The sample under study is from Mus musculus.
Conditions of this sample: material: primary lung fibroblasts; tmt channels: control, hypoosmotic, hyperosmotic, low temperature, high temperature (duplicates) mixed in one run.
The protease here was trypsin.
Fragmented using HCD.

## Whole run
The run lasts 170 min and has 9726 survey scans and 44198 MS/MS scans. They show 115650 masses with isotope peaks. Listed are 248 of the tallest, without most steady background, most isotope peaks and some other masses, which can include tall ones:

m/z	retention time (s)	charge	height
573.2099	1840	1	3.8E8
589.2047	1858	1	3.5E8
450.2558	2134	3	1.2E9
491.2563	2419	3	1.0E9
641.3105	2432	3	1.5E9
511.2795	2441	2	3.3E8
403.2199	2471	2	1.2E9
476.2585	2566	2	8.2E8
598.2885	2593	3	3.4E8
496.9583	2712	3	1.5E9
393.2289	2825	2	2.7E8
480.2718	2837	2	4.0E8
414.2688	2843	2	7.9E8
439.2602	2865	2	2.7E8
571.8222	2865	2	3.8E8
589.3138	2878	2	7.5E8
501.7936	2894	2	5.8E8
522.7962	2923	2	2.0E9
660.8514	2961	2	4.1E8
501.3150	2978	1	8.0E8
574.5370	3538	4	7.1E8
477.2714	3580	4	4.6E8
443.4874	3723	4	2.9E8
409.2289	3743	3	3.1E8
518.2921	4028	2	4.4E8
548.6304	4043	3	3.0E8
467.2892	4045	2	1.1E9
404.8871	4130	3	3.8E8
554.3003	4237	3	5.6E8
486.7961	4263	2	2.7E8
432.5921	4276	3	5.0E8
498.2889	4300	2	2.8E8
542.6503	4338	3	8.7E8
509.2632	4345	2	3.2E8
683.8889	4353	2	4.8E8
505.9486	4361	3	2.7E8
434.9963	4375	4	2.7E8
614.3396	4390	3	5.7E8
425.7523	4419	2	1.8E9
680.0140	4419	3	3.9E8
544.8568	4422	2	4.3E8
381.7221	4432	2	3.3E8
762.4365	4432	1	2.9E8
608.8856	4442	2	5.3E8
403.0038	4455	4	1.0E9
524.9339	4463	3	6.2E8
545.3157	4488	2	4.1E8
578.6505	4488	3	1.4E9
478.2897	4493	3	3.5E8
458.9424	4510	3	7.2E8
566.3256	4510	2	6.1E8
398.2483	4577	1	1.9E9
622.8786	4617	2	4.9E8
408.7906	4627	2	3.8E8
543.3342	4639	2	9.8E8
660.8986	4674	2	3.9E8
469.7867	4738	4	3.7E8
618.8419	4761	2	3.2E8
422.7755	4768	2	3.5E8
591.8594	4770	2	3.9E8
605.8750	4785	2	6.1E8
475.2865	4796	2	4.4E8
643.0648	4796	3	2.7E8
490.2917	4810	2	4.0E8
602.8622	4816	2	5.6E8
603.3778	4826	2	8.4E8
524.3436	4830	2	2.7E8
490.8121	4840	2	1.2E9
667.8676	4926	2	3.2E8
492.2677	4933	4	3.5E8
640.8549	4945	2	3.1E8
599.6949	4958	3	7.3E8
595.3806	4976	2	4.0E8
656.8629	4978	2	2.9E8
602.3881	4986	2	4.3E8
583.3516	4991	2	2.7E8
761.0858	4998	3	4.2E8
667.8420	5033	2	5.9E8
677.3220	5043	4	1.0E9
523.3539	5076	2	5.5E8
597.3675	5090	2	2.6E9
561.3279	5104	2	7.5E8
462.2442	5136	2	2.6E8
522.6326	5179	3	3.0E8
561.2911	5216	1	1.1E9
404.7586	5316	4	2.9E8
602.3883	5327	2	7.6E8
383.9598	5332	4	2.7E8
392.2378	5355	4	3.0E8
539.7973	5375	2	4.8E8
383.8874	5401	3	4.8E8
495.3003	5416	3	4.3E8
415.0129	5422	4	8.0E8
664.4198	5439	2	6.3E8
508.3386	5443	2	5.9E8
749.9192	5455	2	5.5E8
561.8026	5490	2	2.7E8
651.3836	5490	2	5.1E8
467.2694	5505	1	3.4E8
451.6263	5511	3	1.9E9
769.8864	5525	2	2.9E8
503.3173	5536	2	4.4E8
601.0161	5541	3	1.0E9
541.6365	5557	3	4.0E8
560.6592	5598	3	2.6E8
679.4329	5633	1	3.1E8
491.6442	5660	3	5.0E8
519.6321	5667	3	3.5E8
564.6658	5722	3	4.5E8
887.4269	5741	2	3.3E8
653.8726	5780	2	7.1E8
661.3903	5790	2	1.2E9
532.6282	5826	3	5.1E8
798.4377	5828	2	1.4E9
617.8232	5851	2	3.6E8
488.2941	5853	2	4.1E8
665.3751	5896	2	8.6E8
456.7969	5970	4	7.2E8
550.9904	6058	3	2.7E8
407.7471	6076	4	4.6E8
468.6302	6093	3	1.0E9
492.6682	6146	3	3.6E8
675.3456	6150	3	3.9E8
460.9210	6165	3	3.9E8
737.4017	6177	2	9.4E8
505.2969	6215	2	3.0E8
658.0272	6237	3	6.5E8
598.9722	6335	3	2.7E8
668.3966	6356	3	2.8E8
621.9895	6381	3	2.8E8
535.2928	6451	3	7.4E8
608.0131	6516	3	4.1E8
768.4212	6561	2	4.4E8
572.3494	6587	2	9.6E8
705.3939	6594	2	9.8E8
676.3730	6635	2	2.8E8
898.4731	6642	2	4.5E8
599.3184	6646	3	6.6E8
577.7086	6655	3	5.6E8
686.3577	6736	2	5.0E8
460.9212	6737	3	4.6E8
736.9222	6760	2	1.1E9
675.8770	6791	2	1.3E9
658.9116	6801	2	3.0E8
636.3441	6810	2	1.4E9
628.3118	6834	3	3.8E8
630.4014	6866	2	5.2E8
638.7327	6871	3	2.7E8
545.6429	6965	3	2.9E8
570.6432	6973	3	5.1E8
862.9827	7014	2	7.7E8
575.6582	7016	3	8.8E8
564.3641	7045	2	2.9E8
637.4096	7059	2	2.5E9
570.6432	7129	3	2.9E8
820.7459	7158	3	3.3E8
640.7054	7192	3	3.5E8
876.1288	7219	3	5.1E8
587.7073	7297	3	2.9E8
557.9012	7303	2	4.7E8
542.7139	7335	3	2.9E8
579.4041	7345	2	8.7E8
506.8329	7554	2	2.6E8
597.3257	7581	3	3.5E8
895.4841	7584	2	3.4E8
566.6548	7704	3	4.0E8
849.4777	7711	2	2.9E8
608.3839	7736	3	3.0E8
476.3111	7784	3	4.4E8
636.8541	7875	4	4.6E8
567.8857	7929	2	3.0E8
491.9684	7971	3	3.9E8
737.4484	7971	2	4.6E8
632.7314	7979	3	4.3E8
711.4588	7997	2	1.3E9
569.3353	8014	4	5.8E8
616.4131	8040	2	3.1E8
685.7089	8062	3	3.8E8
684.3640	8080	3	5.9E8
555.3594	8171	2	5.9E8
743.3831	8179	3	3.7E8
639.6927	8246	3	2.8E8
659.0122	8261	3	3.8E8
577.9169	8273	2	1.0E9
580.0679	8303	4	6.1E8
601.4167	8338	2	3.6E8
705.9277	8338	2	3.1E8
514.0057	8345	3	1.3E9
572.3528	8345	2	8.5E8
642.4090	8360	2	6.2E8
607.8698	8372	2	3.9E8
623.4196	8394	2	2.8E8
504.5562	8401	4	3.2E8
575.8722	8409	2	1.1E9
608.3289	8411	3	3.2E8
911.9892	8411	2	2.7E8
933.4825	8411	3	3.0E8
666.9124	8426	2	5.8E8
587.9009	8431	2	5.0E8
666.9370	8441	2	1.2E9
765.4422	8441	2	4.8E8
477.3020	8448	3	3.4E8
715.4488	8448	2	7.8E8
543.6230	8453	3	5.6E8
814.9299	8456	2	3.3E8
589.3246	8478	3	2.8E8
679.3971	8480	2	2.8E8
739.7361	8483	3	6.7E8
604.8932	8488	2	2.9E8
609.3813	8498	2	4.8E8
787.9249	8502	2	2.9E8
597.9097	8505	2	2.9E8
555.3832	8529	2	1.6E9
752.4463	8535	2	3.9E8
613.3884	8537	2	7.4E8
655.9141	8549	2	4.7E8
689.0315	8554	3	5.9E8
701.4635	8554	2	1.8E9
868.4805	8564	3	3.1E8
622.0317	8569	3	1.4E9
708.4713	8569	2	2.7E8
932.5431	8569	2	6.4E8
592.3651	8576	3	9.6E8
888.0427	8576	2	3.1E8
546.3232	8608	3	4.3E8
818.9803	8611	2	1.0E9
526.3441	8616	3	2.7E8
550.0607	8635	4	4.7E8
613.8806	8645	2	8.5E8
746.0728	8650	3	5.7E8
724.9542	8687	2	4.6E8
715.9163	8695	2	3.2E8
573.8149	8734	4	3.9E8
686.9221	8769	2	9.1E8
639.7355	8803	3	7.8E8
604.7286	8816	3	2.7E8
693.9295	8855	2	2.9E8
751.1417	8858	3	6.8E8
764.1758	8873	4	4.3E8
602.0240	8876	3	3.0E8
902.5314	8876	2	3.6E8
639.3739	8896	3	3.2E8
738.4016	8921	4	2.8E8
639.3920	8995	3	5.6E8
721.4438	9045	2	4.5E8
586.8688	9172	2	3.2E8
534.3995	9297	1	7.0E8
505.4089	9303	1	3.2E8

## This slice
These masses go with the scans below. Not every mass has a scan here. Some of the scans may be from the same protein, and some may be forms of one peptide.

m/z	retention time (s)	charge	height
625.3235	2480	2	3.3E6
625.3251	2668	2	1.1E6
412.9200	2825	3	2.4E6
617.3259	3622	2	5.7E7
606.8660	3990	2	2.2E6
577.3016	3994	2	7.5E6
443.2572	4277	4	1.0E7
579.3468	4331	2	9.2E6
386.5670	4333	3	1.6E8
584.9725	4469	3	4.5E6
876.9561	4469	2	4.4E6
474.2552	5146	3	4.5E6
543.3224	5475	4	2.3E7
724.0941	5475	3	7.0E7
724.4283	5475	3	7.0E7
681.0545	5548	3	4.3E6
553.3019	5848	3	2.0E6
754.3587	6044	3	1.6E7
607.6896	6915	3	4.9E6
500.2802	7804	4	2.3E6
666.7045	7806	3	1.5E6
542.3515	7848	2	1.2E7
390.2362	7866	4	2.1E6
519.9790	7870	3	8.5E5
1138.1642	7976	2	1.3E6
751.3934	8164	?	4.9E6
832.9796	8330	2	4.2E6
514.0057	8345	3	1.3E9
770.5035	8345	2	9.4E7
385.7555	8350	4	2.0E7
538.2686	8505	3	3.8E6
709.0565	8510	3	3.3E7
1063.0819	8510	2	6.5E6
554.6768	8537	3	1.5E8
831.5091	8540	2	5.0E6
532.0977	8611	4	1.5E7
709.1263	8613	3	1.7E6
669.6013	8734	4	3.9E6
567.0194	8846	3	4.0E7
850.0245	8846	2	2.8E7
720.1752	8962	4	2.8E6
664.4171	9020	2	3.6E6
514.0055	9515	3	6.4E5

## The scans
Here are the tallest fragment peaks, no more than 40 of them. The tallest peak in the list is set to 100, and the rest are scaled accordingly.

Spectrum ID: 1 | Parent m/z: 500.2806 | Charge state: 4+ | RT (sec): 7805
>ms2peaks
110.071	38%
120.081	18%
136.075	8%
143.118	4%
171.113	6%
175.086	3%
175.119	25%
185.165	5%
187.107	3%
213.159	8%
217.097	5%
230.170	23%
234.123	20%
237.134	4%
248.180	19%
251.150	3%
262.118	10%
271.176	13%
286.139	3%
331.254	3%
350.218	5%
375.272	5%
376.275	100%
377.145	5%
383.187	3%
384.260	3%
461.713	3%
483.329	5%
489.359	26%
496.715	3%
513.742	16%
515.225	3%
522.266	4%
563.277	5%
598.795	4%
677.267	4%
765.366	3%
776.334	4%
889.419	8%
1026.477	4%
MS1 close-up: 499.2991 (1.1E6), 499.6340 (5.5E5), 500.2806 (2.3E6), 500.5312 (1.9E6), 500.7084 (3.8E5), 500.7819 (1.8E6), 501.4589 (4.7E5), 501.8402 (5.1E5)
Peaks accounted for: y1 376.275, y2 489.359, b2 262.118, b3 377.145, b5 677.267, b6 776.334, b7 889.419, b8 1026.477, b8 2+ 513.742, b9 2+ 563.277, b10 2+ 598.795, a2 234.123, int(VA-CO) 143.118, int(VA) 171.113, int(VL-CO) 185.165, int(VL) 213.159, int(HV) 237.134, int(LH) 251.150, int(AVD) 286.139, int(HVL) 350.218, int(DYHV) 515.225, immonium H 110.071, immonium F 120.081, immonium Y 136.075, tag ion 230.170
Possible identities:
* NFDYHVLHVAVDVIK(tmt), probability 99%

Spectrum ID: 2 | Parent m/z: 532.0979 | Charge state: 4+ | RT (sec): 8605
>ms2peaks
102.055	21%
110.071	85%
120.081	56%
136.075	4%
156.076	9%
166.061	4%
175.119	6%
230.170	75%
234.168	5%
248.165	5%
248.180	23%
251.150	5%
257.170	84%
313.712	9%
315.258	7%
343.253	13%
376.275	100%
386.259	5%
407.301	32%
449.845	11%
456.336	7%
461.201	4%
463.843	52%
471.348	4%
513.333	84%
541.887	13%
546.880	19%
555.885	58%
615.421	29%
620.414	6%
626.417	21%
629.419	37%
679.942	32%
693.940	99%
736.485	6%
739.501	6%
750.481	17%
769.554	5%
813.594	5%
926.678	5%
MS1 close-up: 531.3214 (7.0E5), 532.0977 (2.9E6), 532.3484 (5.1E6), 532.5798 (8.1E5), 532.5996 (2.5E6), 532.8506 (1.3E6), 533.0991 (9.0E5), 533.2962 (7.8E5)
Peaks accounted for: y1 376.275, y2 513.333, y2 2+ 257.170, y3 626.417, y3 2+ 313.712, y4 739.501, b1 343.253, b2 456.336, b3 813.594, b3 2+ 407.301, b4 926.678, b4 2+ 463.843, b6 2+ 555.885, b7 2+ 629.419, b8 2+ 693.940, b9 2+ 750.481, b6-H2O 2+ 546.880, b7-H2O 2+ 620.414, a1 315.258, int(LH) 251.150, int(PSFE) 461.201, int(LK(tmt)) 471.348, immonium E 102.055, immonium H 110.071, immonium F 120.081, tag ion 230.170
Possible identities:
* (tmt)-ILK(tmt)LPSFELLHK(tmt), probability 99%

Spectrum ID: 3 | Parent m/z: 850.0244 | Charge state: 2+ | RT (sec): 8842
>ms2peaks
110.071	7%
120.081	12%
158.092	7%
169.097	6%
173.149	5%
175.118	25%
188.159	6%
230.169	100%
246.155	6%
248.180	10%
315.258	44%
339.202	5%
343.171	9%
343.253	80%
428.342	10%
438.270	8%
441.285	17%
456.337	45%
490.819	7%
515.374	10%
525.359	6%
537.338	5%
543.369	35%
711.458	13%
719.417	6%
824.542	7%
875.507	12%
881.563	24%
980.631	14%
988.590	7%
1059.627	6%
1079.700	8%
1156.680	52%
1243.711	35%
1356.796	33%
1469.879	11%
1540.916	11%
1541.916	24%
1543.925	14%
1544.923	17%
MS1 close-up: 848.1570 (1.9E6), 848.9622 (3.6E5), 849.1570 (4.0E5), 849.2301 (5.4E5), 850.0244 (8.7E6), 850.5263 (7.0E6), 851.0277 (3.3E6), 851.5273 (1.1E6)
Peaks accounted for: y1 175.118, y2 246.155, y6 719.417, y8 875.507, y9 988.590, y10 1059.627, y11 1156.680, y12 1243.711, y13 1356.796, b1 343.253, b2 456.337, b3 543.369, b5 711.458, b6 824.542, b7 881.563, b8 980.631, b9 1079.700, y1-NH3 158.092, y3-NH3 343.171, b3-H2O 525.359, a1 315.258, a2 428.342, a3 515.374, int(PA) 169.097, int(PALG) 339.202, int(PALGV) 438.270, int(PALGVV) 537.338, immonium F 120.081, tag ion 230.169
Possible identities:
* (tmt)-LLSPALGVVFLNAR, probability 99%

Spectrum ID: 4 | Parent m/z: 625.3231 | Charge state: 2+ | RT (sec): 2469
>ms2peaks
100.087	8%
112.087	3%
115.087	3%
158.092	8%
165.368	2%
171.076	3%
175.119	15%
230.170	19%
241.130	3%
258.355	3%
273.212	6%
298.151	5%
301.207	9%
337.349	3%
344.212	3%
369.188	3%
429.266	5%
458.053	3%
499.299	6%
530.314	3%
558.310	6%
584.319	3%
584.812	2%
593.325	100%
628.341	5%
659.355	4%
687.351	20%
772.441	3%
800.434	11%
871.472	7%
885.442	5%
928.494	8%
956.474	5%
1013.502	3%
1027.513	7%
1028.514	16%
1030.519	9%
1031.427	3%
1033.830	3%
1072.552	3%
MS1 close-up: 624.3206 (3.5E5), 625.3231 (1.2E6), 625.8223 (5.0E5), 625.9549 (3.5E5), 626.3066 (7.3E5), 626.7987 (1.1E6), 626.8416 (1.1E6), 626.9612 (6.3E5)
Peaks accounted for: y1 175.119, b1 301.207, b2 429.266, b3 558.310, b4 687.351, b5 800.434, b6 871.472, b7 928.494, y1-NH3 158.092, y5-CH4SO 499.299, y6-CH4SO 628.341, y8-CH4SO 885.442, a1 273.212, a3 530.314, a4 659.355, a5 772.441, precursor-CH4SO 2+ 593.325, immonium R-NH3 112.087, tag ion 230.170
Possible identities:
* (tmt)-AQEELAGM(ox)R, probability 99%

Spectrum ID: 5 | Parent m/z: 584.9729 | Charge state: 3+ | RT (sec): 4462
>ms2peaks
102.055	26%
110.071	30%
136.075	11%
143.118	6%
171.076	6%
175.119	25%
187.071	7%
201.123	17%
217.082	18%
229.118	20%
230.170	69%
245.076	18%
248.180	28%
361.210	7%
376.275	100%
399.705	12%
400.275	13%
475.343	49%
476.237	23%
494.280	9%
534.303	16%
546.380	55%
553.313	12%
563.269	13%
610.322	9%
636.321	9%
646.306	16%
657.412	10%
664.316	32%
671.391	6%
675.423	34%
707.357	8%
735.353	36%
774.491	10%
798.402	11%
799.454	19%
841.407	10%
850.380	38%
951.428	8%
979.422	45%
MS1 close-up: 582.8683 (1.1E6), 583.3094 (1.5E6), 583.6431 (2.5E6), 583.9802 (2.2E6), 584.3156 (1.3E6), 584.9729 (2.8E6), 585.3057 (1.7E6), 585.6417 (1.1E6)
Peaks accounted for: y1 376.275, y2 475.343, y3 546.380, y4 675.423, y5 774.491, b1 361.210, b2 476.237, b3 563.269, b4 664.316, b5 735.353, b6 850.380, b7 979.422, y4-H2O 657.412, b4-H2O 646.306, a4 636.321, a5 707.357, a7 951.428, int(AN(deam)) 187.071, int(EV-CO) 201.123, int(N(deam)E-CO) 217.082, int(EV) 229.118, int(N(deam)E) 245.076, immonium E 102.055, tag ion 230.170
Possible identities:
* (tmt)-MDSTAN(deam)EVEAVK(tmt), probability 99%

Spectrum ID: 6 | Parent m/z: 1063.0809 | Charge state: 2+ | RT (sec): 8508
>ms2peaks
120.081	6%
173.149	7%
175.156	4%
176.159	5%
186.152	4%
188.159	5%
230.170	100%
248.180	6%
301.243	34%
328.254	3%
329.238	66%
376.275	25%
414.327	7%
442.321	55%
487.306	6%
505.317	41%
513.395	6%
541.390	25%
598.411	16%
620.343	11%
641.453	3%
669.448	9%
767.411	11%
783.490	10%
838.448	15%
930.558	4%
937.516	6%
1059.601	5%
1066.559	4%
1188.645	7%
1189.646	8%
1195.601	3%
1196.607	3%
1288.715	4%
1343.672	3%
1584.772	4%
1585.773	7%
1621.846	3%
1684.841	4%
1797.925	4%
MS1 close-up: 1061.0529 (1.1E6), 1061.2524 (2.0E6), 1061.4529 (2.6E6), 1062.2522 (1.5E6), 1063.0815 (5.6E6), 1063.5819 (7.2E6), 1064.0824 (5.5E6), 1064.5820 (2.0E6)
Peaks accounted for: y1 376.275, y2 505.317, y3 620.343, y4 767.411, y5 838.448, y6 937.516, y7 1066.559, y8 1195.601, y12 1584.772, b1 329.238, b2 442.321, b3 541.390, b4 598.411, b5 669.448, b6 783.490, b7 930.558, b8 1059.601, b9 1188.645, y2-H2O 487.306, a1 301.243, a2 414.327, a3 513.395, a5 641.453, immonium F 120.081, tag ion 230.170, b9 isotope 1189.646, y8 isotope 1196.607
Possible identities:
* (tmt)-VLVGANFEEVAFDEK(tmt), probability 99%

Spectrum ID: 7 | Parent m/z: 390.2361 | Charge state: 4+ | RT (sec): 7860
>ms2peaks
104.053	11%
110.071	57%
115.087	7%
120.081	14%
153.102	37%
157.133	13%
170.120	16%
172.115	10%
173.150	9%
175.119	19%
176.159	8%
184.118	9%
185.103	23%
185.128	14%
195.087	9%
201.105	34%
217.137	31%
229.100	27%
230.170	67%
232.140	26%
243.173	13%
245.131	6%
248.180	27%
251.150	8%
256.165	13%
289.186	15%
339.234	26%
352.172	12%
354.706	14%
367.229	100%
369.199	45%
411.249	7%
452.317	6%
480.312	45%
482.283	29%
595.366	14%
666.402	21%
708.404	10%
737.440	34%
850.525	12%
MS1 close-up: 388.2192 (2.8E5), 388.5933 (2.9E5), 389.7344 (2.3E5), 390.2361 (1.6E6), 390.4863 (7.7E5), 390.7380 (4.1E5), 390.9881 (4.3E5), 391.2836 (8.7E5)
Peaks accounted for: y1 175.119, y2 232.140, y3 369.199, y3 2+ 185.103, y4 482.283, y5 595.366, y6 666.402, y7 737.440, y8 850.525, b1 367.229, b1 2+ 184.118, b2 480.312, b3 2+ 289.186, b4 708.404, b4 2+ 354.706, b5 2+ 411.249, y3-NH3 352.172, a1 339.234, a2 452.317, int(IA-CO) 157.133, int(IA) 185.128, int(HG) 195.087, int(PM-CO) 201.105, int(MI-CO) 217.137, int(PM) 229.100, int(MI) 245.131, int(LH) 251.150, int(IAA) 256.165, immonium M 104.053, immonium H 110.071, tag ion 230.170
Possible identities:
* (tmt)-HLPMIAALLHGR, probability 99%

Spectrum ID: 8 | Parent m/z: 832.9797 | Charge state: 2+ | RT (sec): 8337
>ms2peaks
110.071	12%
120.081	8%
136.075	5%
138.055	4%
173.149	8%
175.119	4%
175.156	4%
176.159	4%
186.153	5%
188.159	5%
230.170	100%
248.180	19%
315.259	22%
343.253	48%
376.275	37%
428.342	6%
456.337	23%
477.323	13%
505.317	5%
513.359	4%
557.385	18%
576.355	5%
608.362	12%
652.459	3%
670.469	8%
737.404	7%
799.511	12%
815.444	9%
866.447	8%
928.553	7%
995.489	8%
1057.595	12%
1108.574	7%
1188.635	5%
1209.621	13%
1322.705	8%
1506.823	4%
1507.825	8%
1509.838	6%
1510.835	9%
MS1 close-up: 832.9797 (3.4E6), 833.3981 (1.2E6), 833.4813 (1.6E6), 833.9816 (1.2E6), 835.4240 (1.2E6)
Peaks accounted for: y1 376.275, y2 477.323, y3 608.362, y4 737.404, y5 866.447, y6 995.489, y7 1108.574, y8 1209.621, y9 1322.705, b1 343.253, b2 456.337, b3 557.385, b4 670.469, b5 799.511, b6 928.553, b7 1057.595, b8 1188.635, b4-H2O 652.459, a1 315.259, a2 428.342, tag ion 230.170
Possible identities:
* (tmt)-LITLEEEMTK(tmt), probability 99%

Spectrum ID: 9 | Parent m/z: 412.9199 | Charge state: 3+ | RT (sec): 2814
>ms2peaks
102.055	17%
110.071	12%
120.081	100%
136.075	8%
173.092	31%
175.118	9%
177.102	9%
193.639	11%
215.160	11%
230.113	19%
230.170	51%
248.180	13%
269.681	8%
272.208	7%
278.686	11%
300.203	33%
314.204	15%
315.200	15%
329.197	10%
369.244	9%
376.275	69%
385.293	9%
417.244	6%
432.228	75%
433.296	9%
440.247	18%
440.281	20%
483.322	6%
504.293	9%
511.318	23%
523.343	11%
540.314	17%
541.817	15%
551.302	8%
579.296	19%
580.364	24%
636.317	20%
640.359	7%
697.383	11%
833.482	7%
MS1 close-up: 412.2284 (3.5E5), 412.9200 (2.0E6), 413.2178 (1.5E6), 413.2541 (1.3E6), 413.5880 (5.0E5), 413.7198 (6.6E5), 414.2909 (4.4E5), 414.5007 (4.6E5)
Peaks accounted for: y1 376.275, y2 523.343, y3 580.364, b1 2+ 193.639, b4 2+ 329.197, b2-NH3 440.281, b3-NH3 511.318, b4-NH3 640.359, b5-NH3 697.383, immonium E 102.055, immonium F 120.081, tag ion 230.170
Possible identities:
* (tmt)-RAAEGFK(tmt), probability 99%

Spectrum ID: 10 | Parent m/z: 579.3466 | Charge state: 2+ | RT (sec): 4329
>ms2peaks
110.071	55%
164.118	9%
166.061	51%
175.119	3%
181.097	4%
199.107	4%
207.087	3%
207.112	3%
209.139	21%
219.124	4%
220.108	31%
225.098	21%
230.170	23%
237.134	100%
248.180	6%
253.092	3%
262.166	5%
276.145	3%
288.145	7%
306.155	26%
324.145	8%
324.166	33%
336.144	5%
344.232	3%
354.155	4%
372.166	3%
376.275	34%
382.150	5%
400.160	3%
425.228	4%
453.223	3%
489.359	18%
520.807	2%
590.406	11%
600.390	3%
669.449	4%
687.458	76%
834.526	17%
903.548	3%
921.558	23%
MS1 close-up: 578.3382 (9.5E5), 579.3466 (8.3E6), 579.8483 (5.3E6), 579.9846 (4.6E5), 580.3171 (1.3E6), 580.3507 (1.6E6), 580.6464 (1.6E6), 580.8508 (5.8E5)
Peaks accounted for: y1 376.275, y2 489.359, y3 590.406, y4 687.458, y4 2+ 344.232, y5 834.526, y6 921.558, b2 237.134, b3 324.166, y4-H2O 669.449, y6-H2O 903.548, y7-H2O 2+ 520.807, b2-H2O 219.124, b3-H2O 306.155, b4-H2O 453.223, a2 209.139, int(PT-H2O) 181.097, int(PT) 199.107, int(HS-H2O) 207.087, int(HS) 225.098, int(HSF-H2O) 354.155, int(HSF) 372.166, immonium H 110.071, tag ion 230.170
Possible identities:
* VHSFPTLK(tmt), probability 99%

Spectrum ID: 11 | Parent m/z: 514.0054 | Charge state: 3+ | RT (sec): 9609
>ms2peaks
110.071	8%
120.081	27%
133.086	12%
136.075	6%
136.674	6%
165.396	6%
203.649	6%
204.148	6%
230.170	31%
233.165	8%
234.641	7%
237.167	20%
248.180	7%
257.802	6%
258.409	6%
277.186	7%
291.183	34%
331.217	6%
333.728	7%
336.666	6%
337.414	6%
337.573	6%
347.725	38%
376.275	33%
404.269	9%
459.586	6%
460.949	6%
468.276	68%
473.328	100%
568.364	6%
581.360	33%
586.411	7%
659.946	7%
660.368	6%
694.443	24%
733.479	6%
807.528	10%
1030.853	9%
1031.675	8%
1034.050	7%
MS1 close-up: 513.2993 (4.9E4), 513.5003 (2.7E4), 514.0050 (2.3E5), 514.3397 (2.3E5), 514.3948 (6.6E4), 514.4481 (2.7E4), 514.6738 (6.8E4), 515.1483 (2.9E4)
Peaks accounted for: y1 376.275, y2 473.328, y2 2+ 237.167, y3 586.411, y4 733.479, b1 331.217, b2 468.276, b2 2+ 234.641, b3 581.360, b3 2+ 291.183, b4 694.443, b4 2+ 347.725, b5 807.528, b5 2+ 404.269, immonium H 110.071, immonium F 120.081, tag ion 230.170
Possible identities:
* (tmt)-THILLFLPK(tmt), probability 99%

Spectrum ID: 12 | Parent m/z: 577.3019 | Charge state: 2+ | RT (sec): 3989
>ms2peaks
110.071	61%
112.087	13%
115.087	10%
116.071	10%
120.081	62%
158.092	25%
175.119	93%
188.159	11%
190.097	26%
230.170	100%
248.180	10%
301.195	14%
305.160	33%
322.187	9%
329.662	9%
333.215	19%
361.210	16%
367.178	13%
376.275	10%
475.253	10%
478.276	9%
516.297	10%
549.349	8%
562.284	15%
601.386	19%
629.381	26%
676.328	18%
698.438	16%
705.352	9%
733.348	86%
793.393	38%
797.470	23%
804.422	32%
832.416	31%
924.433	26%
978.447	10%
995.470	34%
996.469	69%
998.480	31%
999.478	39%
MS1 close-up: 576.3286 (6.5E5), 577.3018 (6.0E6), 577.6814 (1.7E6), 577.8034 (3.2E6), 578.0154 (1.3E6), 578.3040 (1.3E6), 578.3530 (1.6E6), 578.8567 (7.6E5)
Peaks accounted for: y1 175.119, y2 322.187, y4 478.276, y8 793.393, b1 361.210, b3 475.253, b4 562.284, b5 676.328, b6 733.348, b7 832.416, y1-NH3 158.092, y2-NH3 305.160, a1 333.215, a6 705.352, a7 804.422, immonium R-NH3 112.087, immonium F 120.081, tag ion 230.170
Possible identities:
* (tmt)-MGGSNGVFR, probability 99%
Likely also present: (tmt)-QSALPAHVPPQK(tmt) [z=3] - y1 376.275, b3 516.297, y3 601.386, b4 629.381, y4 698.438, b6 797.470

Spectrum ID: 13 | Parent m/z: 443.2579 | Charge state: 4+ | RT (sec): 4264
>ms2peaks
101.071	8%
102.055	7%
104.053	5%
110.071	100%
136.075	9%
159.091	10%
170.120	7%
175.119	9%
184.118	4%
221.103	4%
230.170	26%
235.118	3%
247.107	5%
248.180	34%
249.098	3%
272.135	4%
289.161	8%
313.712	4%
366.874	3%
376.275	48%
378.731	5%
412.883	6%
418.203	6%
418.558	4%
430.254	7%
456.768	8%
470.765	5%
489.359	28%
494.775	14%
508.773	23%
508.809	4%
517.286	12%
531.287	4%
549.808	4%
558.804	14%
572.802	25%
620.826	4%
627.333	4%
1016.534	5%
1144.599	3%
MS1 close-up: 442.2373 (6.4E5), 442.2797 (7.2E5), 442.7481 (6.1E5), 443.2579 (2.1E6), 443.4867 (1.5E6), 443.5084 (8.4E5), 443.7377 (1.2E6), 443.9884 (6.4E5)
Peaks accounted for: y1 376.275, y2 489.359, y3 2+ 313.712, b4 2+ 378.731, b6 1016.534, b6 2+ 508.773, b7 1144.599, b7 2+ 572.802, y8-H2O 2+ 627.333, immonium Q 101.071, immonium E 102.055, immonium M 104.053, immonium H 110.071, tag ion 230.170
Possible identities:
* (tmt)-LREQMEQHLK(tmt), probability 99%

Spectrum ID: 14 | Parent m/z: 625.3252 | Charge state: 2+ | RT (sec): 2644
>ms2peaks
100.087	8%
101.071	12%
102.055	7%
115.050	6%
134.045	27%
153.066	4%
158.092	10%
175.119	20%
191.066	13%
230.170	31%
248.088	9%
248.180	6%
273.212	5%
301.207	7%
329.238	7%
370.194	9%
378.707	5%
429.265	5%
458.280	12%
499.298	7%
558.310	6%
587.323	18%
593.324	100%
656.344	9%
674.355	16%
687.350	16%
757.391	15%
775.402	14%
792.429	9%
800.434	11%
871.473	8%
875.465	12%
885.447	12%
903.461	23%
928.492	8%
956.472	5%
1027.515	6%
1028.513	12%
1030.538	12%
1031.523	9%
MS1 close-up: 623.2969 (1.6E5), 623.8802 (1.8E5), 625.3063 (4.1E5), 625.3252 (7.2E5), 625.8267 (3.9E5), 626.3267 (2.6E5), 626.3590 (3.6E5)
The same precursor as scan 4, but 3 min later. Shared peaks include scan 4's b1, b2, b3, b4, b5, b6, b7 and y1.
Peaks accounted for: y1 175.119, b1 301.207, b2 429.265, b3 558.310, b4 687.350, b5 800.434, b6 871.473, b7 928.492, y1-NH3 158.092, y5-CH4SO 499.298, y8-CH4SO 885.447, a1 273.212, precursor-CH4SO 2+ 593.324, immonium Q 101.071, immonium E 102.055, tag ion 230.170
Possible identities:
* (tmt)-AQEELAGM(ox)R, probability 99%

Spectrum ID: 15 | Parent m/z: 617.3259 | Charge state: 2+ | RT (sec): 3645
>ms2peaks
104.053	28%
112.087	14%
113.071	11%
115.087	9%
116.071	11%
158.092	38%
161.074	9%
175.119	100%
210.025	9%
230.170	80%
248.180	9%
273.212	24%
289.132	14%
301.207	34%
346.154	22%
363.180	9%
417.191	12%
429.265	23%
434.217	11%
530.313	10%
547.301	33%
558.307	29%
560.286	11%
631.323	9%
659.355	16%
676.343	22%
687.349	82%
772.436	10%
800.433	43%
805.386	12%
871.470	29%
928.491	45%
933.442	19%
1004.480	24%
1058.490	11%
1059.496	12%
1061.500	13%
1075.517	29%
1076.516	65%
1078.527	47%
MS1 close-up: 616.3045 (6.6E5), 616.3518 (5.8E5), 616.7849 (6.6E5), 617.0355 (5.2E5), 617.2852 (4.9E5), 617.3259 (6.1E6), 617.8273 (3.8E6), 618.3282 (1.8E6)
Compared with scan 4, this peptide measures about 15.99 Da lighter. The peaks in common include scan 4's b1, b2, b3, b4, b5, b6, b7 and y1.
Peaks accounted for: y1 175.119, y3 363.180, y4 434.217, y5 547.301, y6 676.343, y7 805.386, y8 933.442, b1 301.207, b2 429.265, b3 558.307, b4 687.349, b5 800.433, b6 871.470, b7 928.491, y1-NH3 158.092, y2-NH3 289.132, y3-NH3 346.154, y4-NH3 417.191, a1 273.212, a3 530.313, a4 659.355, a5 772.436, immonium M 104.053, immonium R-NH3 112.087, tag ion 230.170
Possible identities:
* (tmt)-AQEELAGMR, probability 99%

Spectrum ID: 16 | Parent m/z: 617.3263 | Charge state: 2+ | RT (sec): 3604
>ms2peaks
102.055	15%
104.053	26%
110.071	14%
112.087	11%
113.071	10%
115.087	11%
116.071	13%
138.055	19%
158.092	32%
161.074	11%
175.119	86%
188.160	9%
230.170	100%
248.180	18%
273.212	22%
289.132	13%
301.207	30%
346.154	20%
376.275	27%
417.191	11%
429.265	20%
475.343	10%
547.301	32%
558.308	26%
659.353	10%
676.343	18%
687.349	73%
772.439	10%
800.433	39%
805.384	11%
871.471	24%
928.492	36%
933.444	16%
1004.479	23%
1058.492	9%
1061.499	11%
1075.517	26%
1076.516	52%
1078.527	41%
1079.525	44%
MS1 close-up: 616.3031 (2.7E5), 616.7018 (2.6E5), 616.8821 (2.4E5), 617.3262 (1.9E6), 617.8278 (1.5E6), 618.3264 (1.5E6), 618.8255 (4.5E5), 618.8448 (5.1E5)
Same precursor as scan 15. Recurring here: scan 15's b5, b6, b7, y1, y5, y6, y7 and y8.
Peaks accounted for: y1 175.119, y5 547.301, y6 676.343, y7 805.384, y8 933.444, b1 301.207, b2 429.265, b3 558.308, b4 687.349, b5 800.433, b6 871.471, b7 928.492, y1-NH3 158.092, y2-NH3 289.132, y3-NH3 346.154, y4-NH3 417.191, a1 273.212, a4 659.353, a5 772.439, immonium E 102.055, immonium M 104.053, immonium R-NH3 112.087, tag ion 230.170
Possible identities:
* (tmt)-AQEELAGMR, probability 99%

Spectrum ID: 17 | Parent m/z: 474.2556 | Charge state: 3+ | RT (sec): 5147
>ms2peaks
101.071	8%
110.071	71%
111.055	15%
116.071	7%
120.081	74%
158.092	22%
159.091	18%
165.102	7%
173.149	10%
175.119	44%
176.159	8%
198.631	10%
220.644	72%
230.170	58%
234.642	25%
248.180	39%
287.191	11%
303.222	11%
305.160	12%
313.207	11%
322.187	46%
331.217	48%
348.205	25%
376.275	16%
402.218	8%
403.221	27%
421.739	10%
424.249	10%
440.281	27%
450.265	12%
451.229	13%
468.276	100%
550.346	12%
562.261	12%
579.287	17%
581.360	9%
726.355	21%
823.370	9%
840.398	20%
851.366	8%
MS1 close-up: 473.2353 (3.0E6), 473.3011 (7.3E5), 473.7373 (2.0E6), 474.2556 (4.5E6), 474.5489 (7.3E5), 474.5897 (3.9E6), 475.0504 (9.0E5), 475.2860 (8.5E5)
Peaks accounted for: y1 175.119, y2 322.187, y3 451.229, y4 579.287, y5 726.355, y6 840.398, b1 331.217, b2 468.276, b2 2+ 234.642, b3 581.360, b4 2+ 348.205, b5 2+ 421.739, y1-NH3 158.092, y2-NH3 305.160, y4-NH3 562.261, y6-NH3 823.370, b2-H2O 450.265, a1 303.222, a2 440.281, immonium Q 101.071, immonium H 110.071, immonium F 120.081, tag ion 230.170
Possible identities:
* (tmt)-THLNFQEFR, probability 99%

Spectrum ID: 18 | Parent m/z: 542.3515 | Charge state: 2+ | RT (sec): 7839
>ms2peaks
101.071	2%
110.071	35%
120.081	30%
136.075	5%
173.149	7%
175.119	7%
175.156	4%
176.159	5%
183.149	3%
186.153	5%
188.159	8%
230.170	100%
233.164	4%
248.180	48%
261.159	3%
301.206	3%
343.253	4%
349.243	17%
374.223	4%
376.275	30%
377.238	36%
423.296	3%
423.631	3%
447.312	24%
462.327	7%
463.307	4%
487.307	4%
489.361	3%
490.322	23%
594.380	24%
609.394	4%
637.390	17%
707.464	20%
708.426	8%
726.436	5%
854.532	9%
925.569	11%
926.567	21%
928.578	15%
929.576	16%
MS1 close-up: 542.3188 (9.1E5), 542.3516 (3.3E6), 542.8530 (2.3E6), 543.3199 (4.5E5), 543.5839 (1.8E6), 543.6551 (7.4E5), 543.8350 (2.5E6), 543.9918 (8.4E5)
Peaks accounted for: nothing assigned
Possible identities: unidentified

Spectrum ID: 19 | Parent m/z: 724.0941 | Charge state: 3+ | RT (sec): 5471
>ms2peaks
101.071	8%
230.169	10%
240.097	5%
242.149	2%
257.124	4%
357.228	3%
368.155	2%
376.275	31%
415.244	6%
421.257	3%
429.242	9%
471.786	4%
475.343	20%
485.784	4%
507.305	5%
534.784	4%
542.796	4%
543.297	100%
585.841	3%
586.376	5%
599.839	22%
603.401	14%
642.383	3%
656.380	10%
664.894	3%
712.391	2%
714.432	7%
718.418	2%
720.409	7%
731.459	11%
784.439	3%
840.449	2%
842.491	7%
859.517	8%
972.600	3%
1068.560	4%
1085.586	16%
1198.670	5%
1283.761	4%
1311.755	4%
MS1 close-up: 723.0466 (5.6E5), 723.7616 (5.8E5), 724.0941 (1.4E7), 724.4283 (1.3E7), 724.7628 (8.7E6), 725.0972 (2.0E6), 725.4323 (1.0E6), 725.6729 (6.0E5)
Peaks accounted for: y1 376.275, y2 475.343, y3 603.401, y4 731.459, y5 859.517, y6 972.600, b5 2+ 429.242, b6 2+ 485.784, b7 1085.586, b7 2+ 543.297, b8 1198.670, b8 2+ 599.839, b9 1311.755, b9 2+ 656.380, b10 2+ 720.409, b11 2+ 784.439, y3-NH3 586.376, y4-NH3 714.432, y5-NH3 842.491, b4-NH3 712.391, b5-NH3 840.449, b7-NH3 1068.560, b7-NH3 2+ 534.784, a9 1283.761, precursor-NH3 3+ 718.418, int(QL) 242.149, int(QQ) 257.124, immonium Q 101.071, tag ion 230.169
Possible identities:
* (tmt)-RQSQQLDLLQQQVK(tmt), probability 99%

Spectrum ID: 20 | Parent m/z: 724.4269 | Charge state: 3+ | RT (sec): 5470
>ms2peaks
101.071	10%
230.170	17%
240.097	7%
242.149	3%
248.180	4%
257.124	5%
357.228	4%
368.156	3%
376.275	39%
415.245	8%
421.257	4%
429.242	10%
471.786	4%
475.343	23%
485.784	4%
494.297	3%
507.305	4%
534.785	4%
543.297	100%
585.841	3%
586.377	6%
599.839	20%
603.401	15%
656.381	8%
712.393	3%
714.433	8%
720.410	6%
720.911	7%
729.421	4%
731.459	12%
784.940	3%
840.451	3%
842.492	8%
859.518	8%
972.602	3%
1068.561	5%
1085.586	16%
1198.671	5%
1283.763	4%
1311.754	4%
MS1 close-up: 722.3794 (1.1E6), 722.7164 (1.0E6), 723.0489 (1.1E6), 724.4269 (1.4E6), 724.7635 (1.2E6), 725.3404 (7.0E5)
Peaks accounted for: y1 376.275, y2 475.343, y3 603.401, y4 731.459, y5 859.518, y6 972.602, b4 729.421, b5 2+ 429.242, b6 2+ 485.784, b7 1085.586, b7 2+ 543.297, b8 1198.671, b8 2+ 599.839, b9 1311.754, b9 2+ 656.381, b10 2+ 720.410, y3-NH3 586.377, y4-NH3 714.433, y5-NH3 842.492, b4-NH3 712.393, b5-NH3 840.451, b7-NH3 1068.561, b7-NH3 2+ 534.785, a9 1283.763, int(QL) 242.149, int(QQ) 257.124, immonium Q 101.071, tag ion 230.170, b10 2+ isotope 720.911
Possible identities:
* (tmt)-RQSQQLDLLQQQVK(tmt) at M+1, probability 99%

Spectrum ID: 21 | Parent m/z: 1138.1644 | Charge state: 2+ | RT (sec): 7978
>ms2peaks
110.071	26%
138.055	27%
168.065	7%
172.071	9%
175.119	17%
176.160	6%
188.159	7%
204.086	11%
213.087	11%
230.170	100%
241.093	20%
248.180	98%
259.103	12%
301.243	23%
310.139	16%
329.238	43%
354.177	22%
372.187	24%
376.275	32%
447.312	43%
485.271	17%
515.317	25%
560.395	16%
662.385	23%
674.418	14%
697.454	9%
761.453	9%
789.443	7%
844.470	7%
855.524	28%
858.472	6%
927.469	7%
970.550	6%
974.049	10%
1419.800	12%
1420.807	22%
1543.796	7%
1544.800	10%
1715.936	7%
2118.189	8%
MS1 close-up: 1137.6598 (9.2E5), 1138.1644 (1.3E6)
Peaks accounted for: nothing assigned
Possible identities: no reliable match

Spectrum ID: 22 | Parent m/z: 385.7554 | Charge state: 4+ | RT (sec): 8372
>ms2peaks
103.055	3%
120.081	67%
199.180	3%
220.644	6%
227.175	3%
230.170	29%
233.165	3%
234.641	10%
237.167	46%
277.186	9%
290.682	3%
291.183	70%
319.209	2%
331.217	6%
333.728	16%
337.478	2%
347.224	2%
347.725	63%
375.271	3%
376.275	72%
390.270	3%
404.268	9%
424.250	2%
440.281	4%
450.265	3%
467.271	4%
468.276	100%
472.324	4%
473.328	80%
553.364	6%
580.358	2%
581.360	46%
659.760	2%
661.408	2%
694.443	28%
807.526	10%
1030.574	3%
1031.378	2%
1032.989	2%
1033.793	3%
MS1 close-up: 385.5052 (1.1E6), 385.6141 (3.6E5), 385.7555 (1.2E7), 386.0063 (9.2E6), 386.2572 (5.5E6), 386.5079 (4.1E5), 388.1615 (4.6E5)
The same neutral mass as scan 11, at another charge, but 21 min earlier. Recurring here: that scan's b3 2+, b4, b4 2+, b5, b5 2+, y1, y2 and y2 2+.
Peaks accounted for: y1 376.275, y2 473.328, y2 2+ 237.167, b1 331.217, b2 468.276, b2 2+ 234.641, b3 581.360, b3 2+ 291.183, b4 694.443, b4 2+ 347.725, b5 807.526, b5 2+ 404.268, b2-H2O 450.265, a2 440.281, a3 553.364, int(IL-CO) 199.180, int(IL) 227.175, immonium F 120.081, tag ion 230.170
Possible identities:
* (tmt)-THILLFLPK(tmt), probability 99%

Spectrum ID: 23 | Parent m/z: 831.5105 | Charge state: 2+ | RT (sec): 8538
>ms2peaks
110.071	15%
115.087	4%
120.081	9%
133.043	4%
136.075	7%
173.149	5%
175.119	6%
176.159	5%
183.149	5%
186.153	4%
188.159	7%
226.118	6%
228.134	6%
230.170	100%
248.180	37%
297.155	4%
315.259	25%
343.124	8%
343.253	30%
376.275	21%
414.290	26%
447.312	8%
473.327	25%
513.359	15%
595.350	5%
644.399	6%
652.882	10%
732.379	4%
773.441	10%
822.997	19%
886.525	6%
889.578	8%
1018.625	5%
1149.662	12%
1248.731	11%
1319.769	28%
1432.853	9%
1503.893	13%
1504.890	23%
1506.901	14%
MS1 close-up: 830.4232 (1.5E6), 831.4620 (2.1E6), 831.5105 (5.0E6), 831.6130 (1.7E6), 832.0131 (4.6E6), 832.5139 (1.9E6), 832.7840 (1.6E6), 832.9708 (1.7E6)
Peaks accounted for: y1 376.275, y2 473.327, y5 889.578, y6 1018.625, y7 1149.662, y8 1248.731, y9 1319.769, b1 343.253, b2 414.290, b3 513.359, b4 644.399, b5 773.441, b6 886.525, b8 2+ 595.350, a1 315.259, precursor-NH3 2+ 822.997, immonium F 120.081, tag ion 230.170
Possible identities:
* (tmt)-IAVMELFRPK(tmt), probability 99%

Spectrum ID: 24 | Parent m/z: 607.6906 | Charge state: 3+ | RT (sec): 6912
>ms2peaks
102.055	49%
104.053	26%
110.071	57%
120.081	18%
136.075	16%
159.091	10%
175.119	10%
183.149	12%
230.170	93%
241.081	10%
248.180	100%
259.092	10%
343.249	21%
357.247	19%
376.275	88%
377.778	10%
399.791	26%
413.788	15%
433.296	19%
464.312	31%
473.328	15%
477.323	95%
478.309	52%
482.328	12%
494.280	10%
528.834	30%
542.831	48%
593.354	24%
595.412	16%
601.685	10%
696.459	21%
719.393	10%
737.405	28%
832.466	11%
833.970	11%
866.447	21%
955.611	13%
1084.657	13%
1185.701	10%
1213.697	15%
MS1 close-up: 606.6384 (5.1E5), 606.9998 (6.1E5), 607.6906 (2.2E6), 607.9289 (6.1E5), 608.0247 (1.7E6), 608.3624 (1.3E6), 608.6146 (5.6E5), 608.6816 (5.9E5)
Relative to scan 8, this peptide measures about 156.11 Da heavier. The peaks in common include scan 8's y1, y2, y4 and y5. Moved by the same mass: that scan's b5 to 955.611 (b6 here), b6 to 1084.657 (b7 here), b7 to 1213.697 (b8 here).
Peaks accounted for: y1 376.275, y2 477.323, y4 737.405, y5 866.447, b4 2+ 357.247, b5 2+ 413.788, b6 955.611, b6 2+ 478.309, b7 1084.657, b7 2+ 542.831, b8 1213.697, y4-H2O 719.393, b2-NH3 482.328, b3-NH3 595.412, b4-NH3 696.459, a8 1185.701, precursor-H2O 3+ 601.685, int(EE-H2O) 241.081, int(EE) 259.092, immonium E 102.055, immonium M 104.053, tag ion 230.170
Possible identities:
* (tmt)-RLITLEEEMTK(tmt), probability 99%

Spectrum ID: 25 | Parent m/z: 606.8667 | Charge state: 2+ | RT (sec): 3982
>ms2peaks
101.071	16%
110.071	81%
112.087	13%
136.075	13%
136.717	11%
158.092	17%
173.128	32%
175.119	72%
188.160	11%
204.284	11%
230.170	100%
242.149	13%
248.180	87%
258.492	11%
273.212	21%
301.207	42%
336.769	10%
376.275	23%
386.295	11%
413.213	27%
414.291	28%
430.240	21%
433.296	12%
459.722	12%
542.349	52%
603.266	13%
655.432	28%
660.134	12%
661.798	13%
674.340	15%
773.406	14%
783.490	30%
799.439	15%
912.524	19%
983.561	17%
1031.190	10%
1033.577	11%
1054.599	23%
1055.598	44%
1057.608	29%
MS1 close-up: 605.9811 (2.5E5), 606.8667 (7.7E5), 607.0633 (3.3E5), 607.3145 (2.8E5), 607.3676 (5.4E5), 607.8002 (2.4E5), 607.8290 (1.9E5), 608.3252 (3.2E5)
Peaks accounted for: y1 175.119, y4 430.240, y7 799.439, y8 912.524, b1 301.207, b2 414.291, b3 542.349, b4 655.432, b5 783.490, y1-NH3 158.092, y4-NH3 413.213, a1 273.212, a2 386.295, immonium Q 101.071, immonium R-NH3 112.087, tag ion 230.170
Possible identities:
* (tmt)-AIQLQPSAR, probability 99%

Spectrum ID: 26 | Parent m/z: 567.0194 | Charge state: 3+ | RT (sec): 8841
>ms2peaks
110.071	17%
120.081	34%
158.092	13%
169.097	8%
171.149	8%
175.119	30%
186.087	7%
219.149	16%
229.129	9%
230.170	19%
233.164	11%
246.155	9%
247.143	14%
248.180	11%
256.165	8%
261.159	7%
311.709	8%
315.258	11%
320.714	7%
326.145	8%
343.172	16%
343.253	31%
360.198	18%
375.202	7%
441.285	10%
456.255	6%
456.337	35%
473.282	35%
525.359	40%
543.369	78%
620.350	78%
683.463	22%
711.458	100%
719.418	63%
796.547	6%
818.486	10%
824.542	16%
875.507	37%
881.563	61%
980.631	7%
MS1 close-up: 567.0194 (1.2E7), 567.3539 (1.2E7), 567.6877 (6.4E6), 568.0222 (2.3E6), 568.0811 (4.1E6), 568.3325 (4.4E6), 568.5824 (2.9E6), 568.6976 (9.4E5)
Same neutral mass as scan 3, in a different charge state and at about the same time. Shared peaks include scan 3's b5, b6, b7, b8, y1, y2, y6 and y8.
Peaks accounted for: y1 175.119, y2 246.155, y3 360.198, y4 473.282, y5 620.350, y6 719.418, y7 818.486, y8 875.507, b1 343.253, b2 456.337, b3 543.369, b5 711.458, b6 824.542, b7 881.563, b8 980.631, y1-NH3 158.092, y2-NH3 229.129, y3-NH3 343.172, y4-NH3 456.255, b3-H2O 525.359, a1 315.258, a5 683.463, a6 796.547, int(PA) 169.097, int(NA) 186.087, int(VF-CO) 219.149, int(FL-CO) 233.164, int(VF) 247.143, int(GVV) 256.165, int(FL) 261.159, int(FLN) 375.202, immonium F 120.081, tag ion 230.170
Possible identities:
* (tmt)-LLSPALGVVFLNAR, probability 99%

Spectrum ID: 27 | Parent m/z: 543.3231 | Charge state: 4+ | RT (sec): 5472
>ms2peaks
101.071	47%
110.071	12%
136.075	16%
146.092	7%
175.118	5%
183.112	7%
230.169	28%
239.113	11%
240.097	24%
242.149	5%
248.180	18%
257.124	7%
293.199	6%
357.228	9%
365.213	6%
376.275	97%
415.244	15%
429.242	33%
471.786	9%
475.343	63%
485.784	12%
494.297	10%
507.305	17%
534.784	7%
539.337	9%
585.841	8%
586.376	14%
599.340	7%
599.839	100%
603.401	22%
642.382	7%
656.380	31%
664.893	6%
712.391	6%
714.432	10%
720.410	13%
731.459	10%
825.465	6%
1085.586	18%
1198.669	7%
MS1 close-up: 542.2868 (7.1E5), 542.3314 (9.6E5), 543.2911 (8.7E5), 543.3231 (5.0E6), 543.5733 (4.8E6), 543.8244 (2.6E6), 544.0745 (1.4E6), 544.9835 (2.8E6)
Same neutral mass as scan 19, in a different charge state and at about the same time. Shared peaks include scan 19's b8, b8 2+, b9 2+, b10 2+, y1, y2, y3 and y4.
Peaks accounted for: y1 376.275, y2 475.343, y3 603.401, y4 731.459, b4 2+ 365.213, b5 2+ 429.242, b6 2+ 485.784, b7 1085.586, b8 1198.669, b8 2+ 599.839, b9 2+ 656.380, b10 2+ 720.410, y3-NH3 586.376, y4-NH3 714.432, b4-NH3 712.391, b7-NH3 2+ 534.784, int(QL) 242.149, int(QQ) 257.124, immonium Q 101.071, tag ion 230.169
Possible identities:
* (tmt)-RQSQQLDLLQQQVK(tmt), probability 99%

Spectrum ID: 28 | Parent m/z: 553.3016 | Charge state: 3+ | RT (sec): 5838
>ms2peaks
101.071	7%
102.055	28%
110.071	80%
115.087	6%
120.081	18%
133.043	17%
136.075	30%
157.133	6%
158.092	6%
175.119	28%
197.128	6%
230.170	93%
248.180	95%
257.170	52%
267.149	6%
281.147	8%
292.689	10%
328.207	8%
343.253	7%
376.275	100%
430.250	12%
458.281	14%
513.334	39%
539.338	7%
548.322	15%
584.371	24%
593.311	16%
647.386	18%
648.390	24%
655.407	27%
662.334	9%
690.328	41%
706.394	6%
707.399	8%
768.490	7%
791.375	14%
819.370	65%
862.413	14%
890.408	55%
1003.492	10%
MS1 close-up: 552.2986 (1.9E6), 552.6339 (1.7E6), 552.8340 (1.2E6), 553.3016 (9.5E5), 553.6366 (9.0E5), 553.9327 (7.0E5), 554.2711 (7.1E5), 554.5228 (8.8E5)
Peaks accounted for: y1 376.275, y2 513.334, y2 2+ 257.170, y3 584.371, y3 2+ 292.689, y4 655.407, y4 2+ 328.207, y5 768.490, b4 690.328, b5 819.370, b6 890.408, b7 1003.492, a4 662.334, a5 791.375, a6 862.413, immonium E 102.055, immonium H 110.071, immonium F 120.081, tag ion 230.170
Possible identities:
* (tmt)-SN(-nh3)FEEALAAHK(tmt), probability 70%

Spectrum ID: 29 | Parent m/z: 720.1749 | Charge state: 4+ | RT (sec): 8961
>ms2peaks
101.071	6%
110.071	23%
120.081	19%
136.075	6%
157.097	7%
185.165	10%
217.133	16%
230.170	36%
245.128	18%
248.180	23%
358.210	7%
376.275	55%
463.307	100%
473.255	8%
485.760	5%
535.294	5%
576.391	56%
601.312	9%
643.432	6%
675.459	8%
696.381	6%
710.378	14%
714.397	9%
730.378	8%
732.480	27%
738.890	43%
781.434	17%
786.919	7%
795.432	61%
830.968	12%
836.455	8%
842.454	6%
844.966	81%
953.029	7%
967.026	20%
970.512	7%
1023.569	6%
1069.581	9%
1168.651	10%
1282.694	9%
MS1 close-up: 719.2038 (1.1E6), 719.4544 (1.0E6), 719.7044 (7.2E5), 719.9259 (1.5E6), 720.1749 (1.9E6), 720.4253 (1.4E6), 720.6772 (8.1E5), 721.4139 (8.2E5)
Peaks accounted for: y1 376.275, y2 463.307, y3 576.391, y4 675.459, y5 732.480, b2 473.255, b3 601.312, b4 714.397, b5 842.454, b6 970.512, b7 1069.581, b8 1168.651, b9 1282.694, b10 2+ 710.378, b11 2+ 738.890, b12 2+ 795.432, b13 2+ 844.966, b15 2+ 967.026, b16 2+ 1023.569, b4-H2O 696.381, b11-NH3 2+ 730.378, b12-NH3 2+ 786.919, b13-NH3 2+ 836.455, int(VG) 157.097, int(PF-CO) 217.133, int(PF) 245.128, int(PFL) 358.210, immonium Q 101.071, immonium H 110.071, immonium F 120.081, tag ion 230.170
Possible identities:
* (tmt)-QDQIQQVVNHGLVPFLVGVLSK(tmt) at M+1, probability 99%

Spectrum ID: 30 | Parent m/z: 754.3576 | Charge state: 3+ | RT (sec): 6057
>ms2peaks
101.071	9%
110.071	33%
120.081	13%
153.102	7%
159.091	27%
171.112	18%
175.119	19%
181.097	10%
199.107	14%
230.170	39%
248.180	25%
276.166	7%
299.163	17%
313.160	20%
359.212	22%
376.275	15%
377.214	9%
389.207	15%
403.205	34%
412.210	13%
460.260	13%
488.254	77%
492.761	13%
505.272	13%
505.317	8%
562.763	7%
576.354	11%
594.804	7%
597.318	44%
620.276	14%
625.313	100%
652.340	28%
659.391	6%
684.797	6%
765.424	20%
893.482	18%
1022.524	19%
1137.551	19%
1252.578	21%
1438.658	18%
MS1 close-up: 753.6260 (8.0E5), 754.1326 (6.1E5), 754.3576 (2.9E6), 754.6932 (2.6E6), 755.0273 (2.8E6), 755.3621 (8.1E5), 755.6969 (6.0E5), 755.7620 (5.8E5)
Peaks accounted for: y1 175.119, y2 276.166, y3 377.214, y4 505.272, y5 652.340, y6 765.424, y7 893.482, y8 1022.524, y9 1137.551, y10 1252.578, y11 1438.658, b1 359.212, b2 488.254, b3 625.313, b3 2+ 313.160, b5 2+ 412.210, b7 2+ 562.763, b8 2+ 620.276, b9 2+ 684.797, b5-H2O 2+ 403.205, a2 460.260, a3 597.318, int(PT-CO) 171.112, int(PT-H2O) 181.097, int(PT) 199.107, immonium Q 101.071, immonium H 110.071, immonium F 120.081, immonium W 159.091, tag ion 230.170
Possible identities:
* (tmt)-EEHPTWDDEQLFQTTR, probability 99%

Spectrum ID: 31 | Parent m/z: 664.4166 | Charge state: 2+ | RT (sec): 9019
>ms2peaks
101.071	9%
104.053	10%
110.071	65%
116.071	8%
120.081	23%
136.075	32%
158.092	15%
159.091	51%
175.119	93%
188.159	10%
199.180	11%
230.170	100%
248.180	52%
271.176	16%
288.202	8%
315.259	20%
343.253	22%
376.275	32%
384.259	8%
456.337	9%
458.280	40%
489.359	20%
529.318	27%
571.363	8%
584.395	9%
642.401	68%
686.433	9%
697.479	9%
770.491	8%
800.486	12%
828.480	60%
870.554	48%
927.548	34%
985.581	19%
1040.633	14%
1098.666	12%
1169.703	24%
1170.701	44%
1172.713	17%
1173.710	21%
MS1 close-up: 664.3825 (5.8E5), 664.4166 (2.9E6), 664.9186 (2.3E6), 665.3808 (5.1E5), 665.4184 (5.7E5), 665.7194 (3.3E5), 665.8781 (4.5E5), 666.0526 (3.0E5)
Peaks accounted for: y1 175.119, y2 288.202, y5 686.433, y7 870.554, y8 985.581, b1 343.253, b2 458.280, b3 529.318, b4 642.401, b5 828.480, b6 927.548, b7 1040.633, y1-NH3 158.092, y2-NH3 271.176, y3-NH3 384.259, a1 315.259, a5 800.486, immonium W 159.091, tag ion 230.170
Possible identities:
* (tmt)-LDALWVLLR, probability 99%

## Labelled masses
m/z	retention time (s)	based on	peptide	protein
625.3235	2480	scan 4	(tmt)-AQEELAGM(ox)R	Rai14
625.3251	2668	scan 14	(tmt)-AQEELAGM(ox)R	Rai14
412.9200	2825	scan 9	(tmt)-RAAEGFK(tmt)	P4hb
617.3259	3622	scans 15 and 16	(tmt)-AQEELAGMR	Rai14
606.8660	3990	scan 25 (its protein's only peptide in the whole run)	(tmt)-AIQLQPSAR	Ttc13 (rests on one peptide)
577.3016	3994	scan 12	(tmt)-MGGSNGVFR	Sts
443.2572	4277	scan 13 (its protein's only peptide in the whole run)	(tmt)-LREQMEQHLK(tmt)	Acsf2 (rests on one peptide)
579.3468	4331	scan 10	VHSFPTLK(tmt)	P4hb
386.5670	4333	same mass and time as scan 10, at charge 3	VHSFPTLK(tmt)	P4hb
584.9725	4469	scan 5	(tmt)-MDSTAN(deam)EVEAVK(tmt)	P4hb
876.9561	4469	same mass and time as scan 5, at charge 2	(tmt)-MDSTAN(deam)EVEAVK(tmt)	P4hb
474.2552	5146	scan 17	(tmt)-THLNFQEFR	Ints1
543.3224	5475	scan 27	(tmt)-RQSQQLDLLQQQVK(tmt)	Rai14
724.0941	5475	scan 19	(tmt)-RQSQQLDLLQQQVK(tmt)	Rai14
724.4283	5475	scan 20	(tmt)-RQSQQLDLLQQQVK(tmt) at M+1	Rai14
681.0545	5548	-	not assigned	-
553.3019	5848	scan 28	(tmt)-SN(-nh3)FEEALAAHK(tmt) (uncertain)	P4hb, if the peptide is right
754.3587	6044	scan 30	(tmt)-EEHPTWDDEQLFQTTR	Ptgs1
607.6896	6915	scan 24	(tmt)-RLITLEEEMTK(tmt)	P4hb
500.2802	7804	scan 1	NFDYHVLHVAVDVIK(tmt)	Ptgs1
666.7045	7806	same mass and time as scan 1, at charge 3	NFDYHVLHVAVDVIK(tmt)	Ptgs1
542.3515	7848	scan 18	not assigned	-
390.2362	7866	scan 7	(tmt)-HLPMIAALLHGR	Ints1
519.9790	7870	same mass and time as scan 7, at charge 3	(tmt)-HLPMIAALLHGR	Ints1
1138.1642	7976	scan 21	not assigned	-
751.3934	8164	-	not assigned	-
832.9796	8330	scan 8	(tmt)-LITLEEEMTK(tmt)	P4hb
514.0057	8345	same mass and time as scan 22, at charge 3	(tmt)-THILLFLPK(tmt)	P4hb
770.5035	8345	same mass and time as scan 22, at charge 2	(tmt)-THILLFLPK(tmt)	P4hb
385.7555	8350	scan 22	(tmt)-THILLFLPK(tmt)	P4hb
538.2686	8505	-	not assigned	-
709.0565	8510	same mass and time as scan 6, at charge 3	(tmt)-VLVGANFEEVAFDEK(tmt)	P4hb
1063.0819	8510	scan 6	(tmt)-VLVGANFEEVAFDEK(tmt)	P4hb
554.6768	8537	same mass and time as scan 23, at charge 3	(tmt)-IAVMELFRPK(tmt)	Ddb1
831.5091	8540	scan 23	(tmt)-IAVMELFRPK(tmt)	Ddb1
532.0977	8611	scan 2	(tmt)-ILK(tmt)LPSFELLHK(tmt)	Ddb1
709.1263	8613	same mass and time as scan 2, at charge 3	(tmt)-ILK(tmt)LPSFELLHK(tmt)	Ddb1
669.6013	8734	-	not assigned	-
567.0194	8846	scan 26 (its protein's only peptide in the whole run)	(tmt)-LLSPALGVVFLNAR	Map1s (rests on one peptide)
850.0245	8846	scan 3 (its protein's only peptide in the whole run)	(tmt)-LLSPALGVVFLNAR	Map1s (rests on one peptide)
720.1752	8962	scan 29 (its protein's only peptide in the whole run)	(tmt)-QDQIQQVVNHGLVPFLVGVLSK(tmt) at M+1	Kpna2 (rests on one peptide)
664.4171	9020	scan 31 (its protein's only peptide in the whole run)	(tmt)-LDALWVLLR	Antxr1 (rests on one peptide)
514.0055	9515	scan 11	(tmt)-THILLFLPK(tmt)	P4hb

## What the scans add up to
- Scans 1 and 30: 2 peptides of Prostaglandin G/H synthase 1 (Ptgs1, P22437). These scans cover residues 320-335 and 441-455 of its 602 residues.
- Scans 2 and 23: 2 peptides of DNA damage-binding protein 1 (Ddb1, Q3U1J4). These scans cover residues 61-70 and 568-579 of its 1140 residues.
- Scans 4, 14, 15, 16, 19, 20 and 27: 2 peptides of Ankycorbin (Rai14, Q9EP71). These scans cover residues 858-866 and 912-925 of its 979 residues.
- Scans 5, 6, 8, 9, 10, 11, 22 and 24: 7 peptides of Protein disulfide-isomerase (P4hb, P09103). These scans cover residues 257-265, 279-285, 318-328, 373-387 and 427-446 of its 509 residues. Scan 28 may belong here too.
- Scans 7 and 17: 2 peptides of Integrator complex subunit 1 (Ints1, Q6P4S8). These scans cover residues 1885-1905 of its 2195 residues.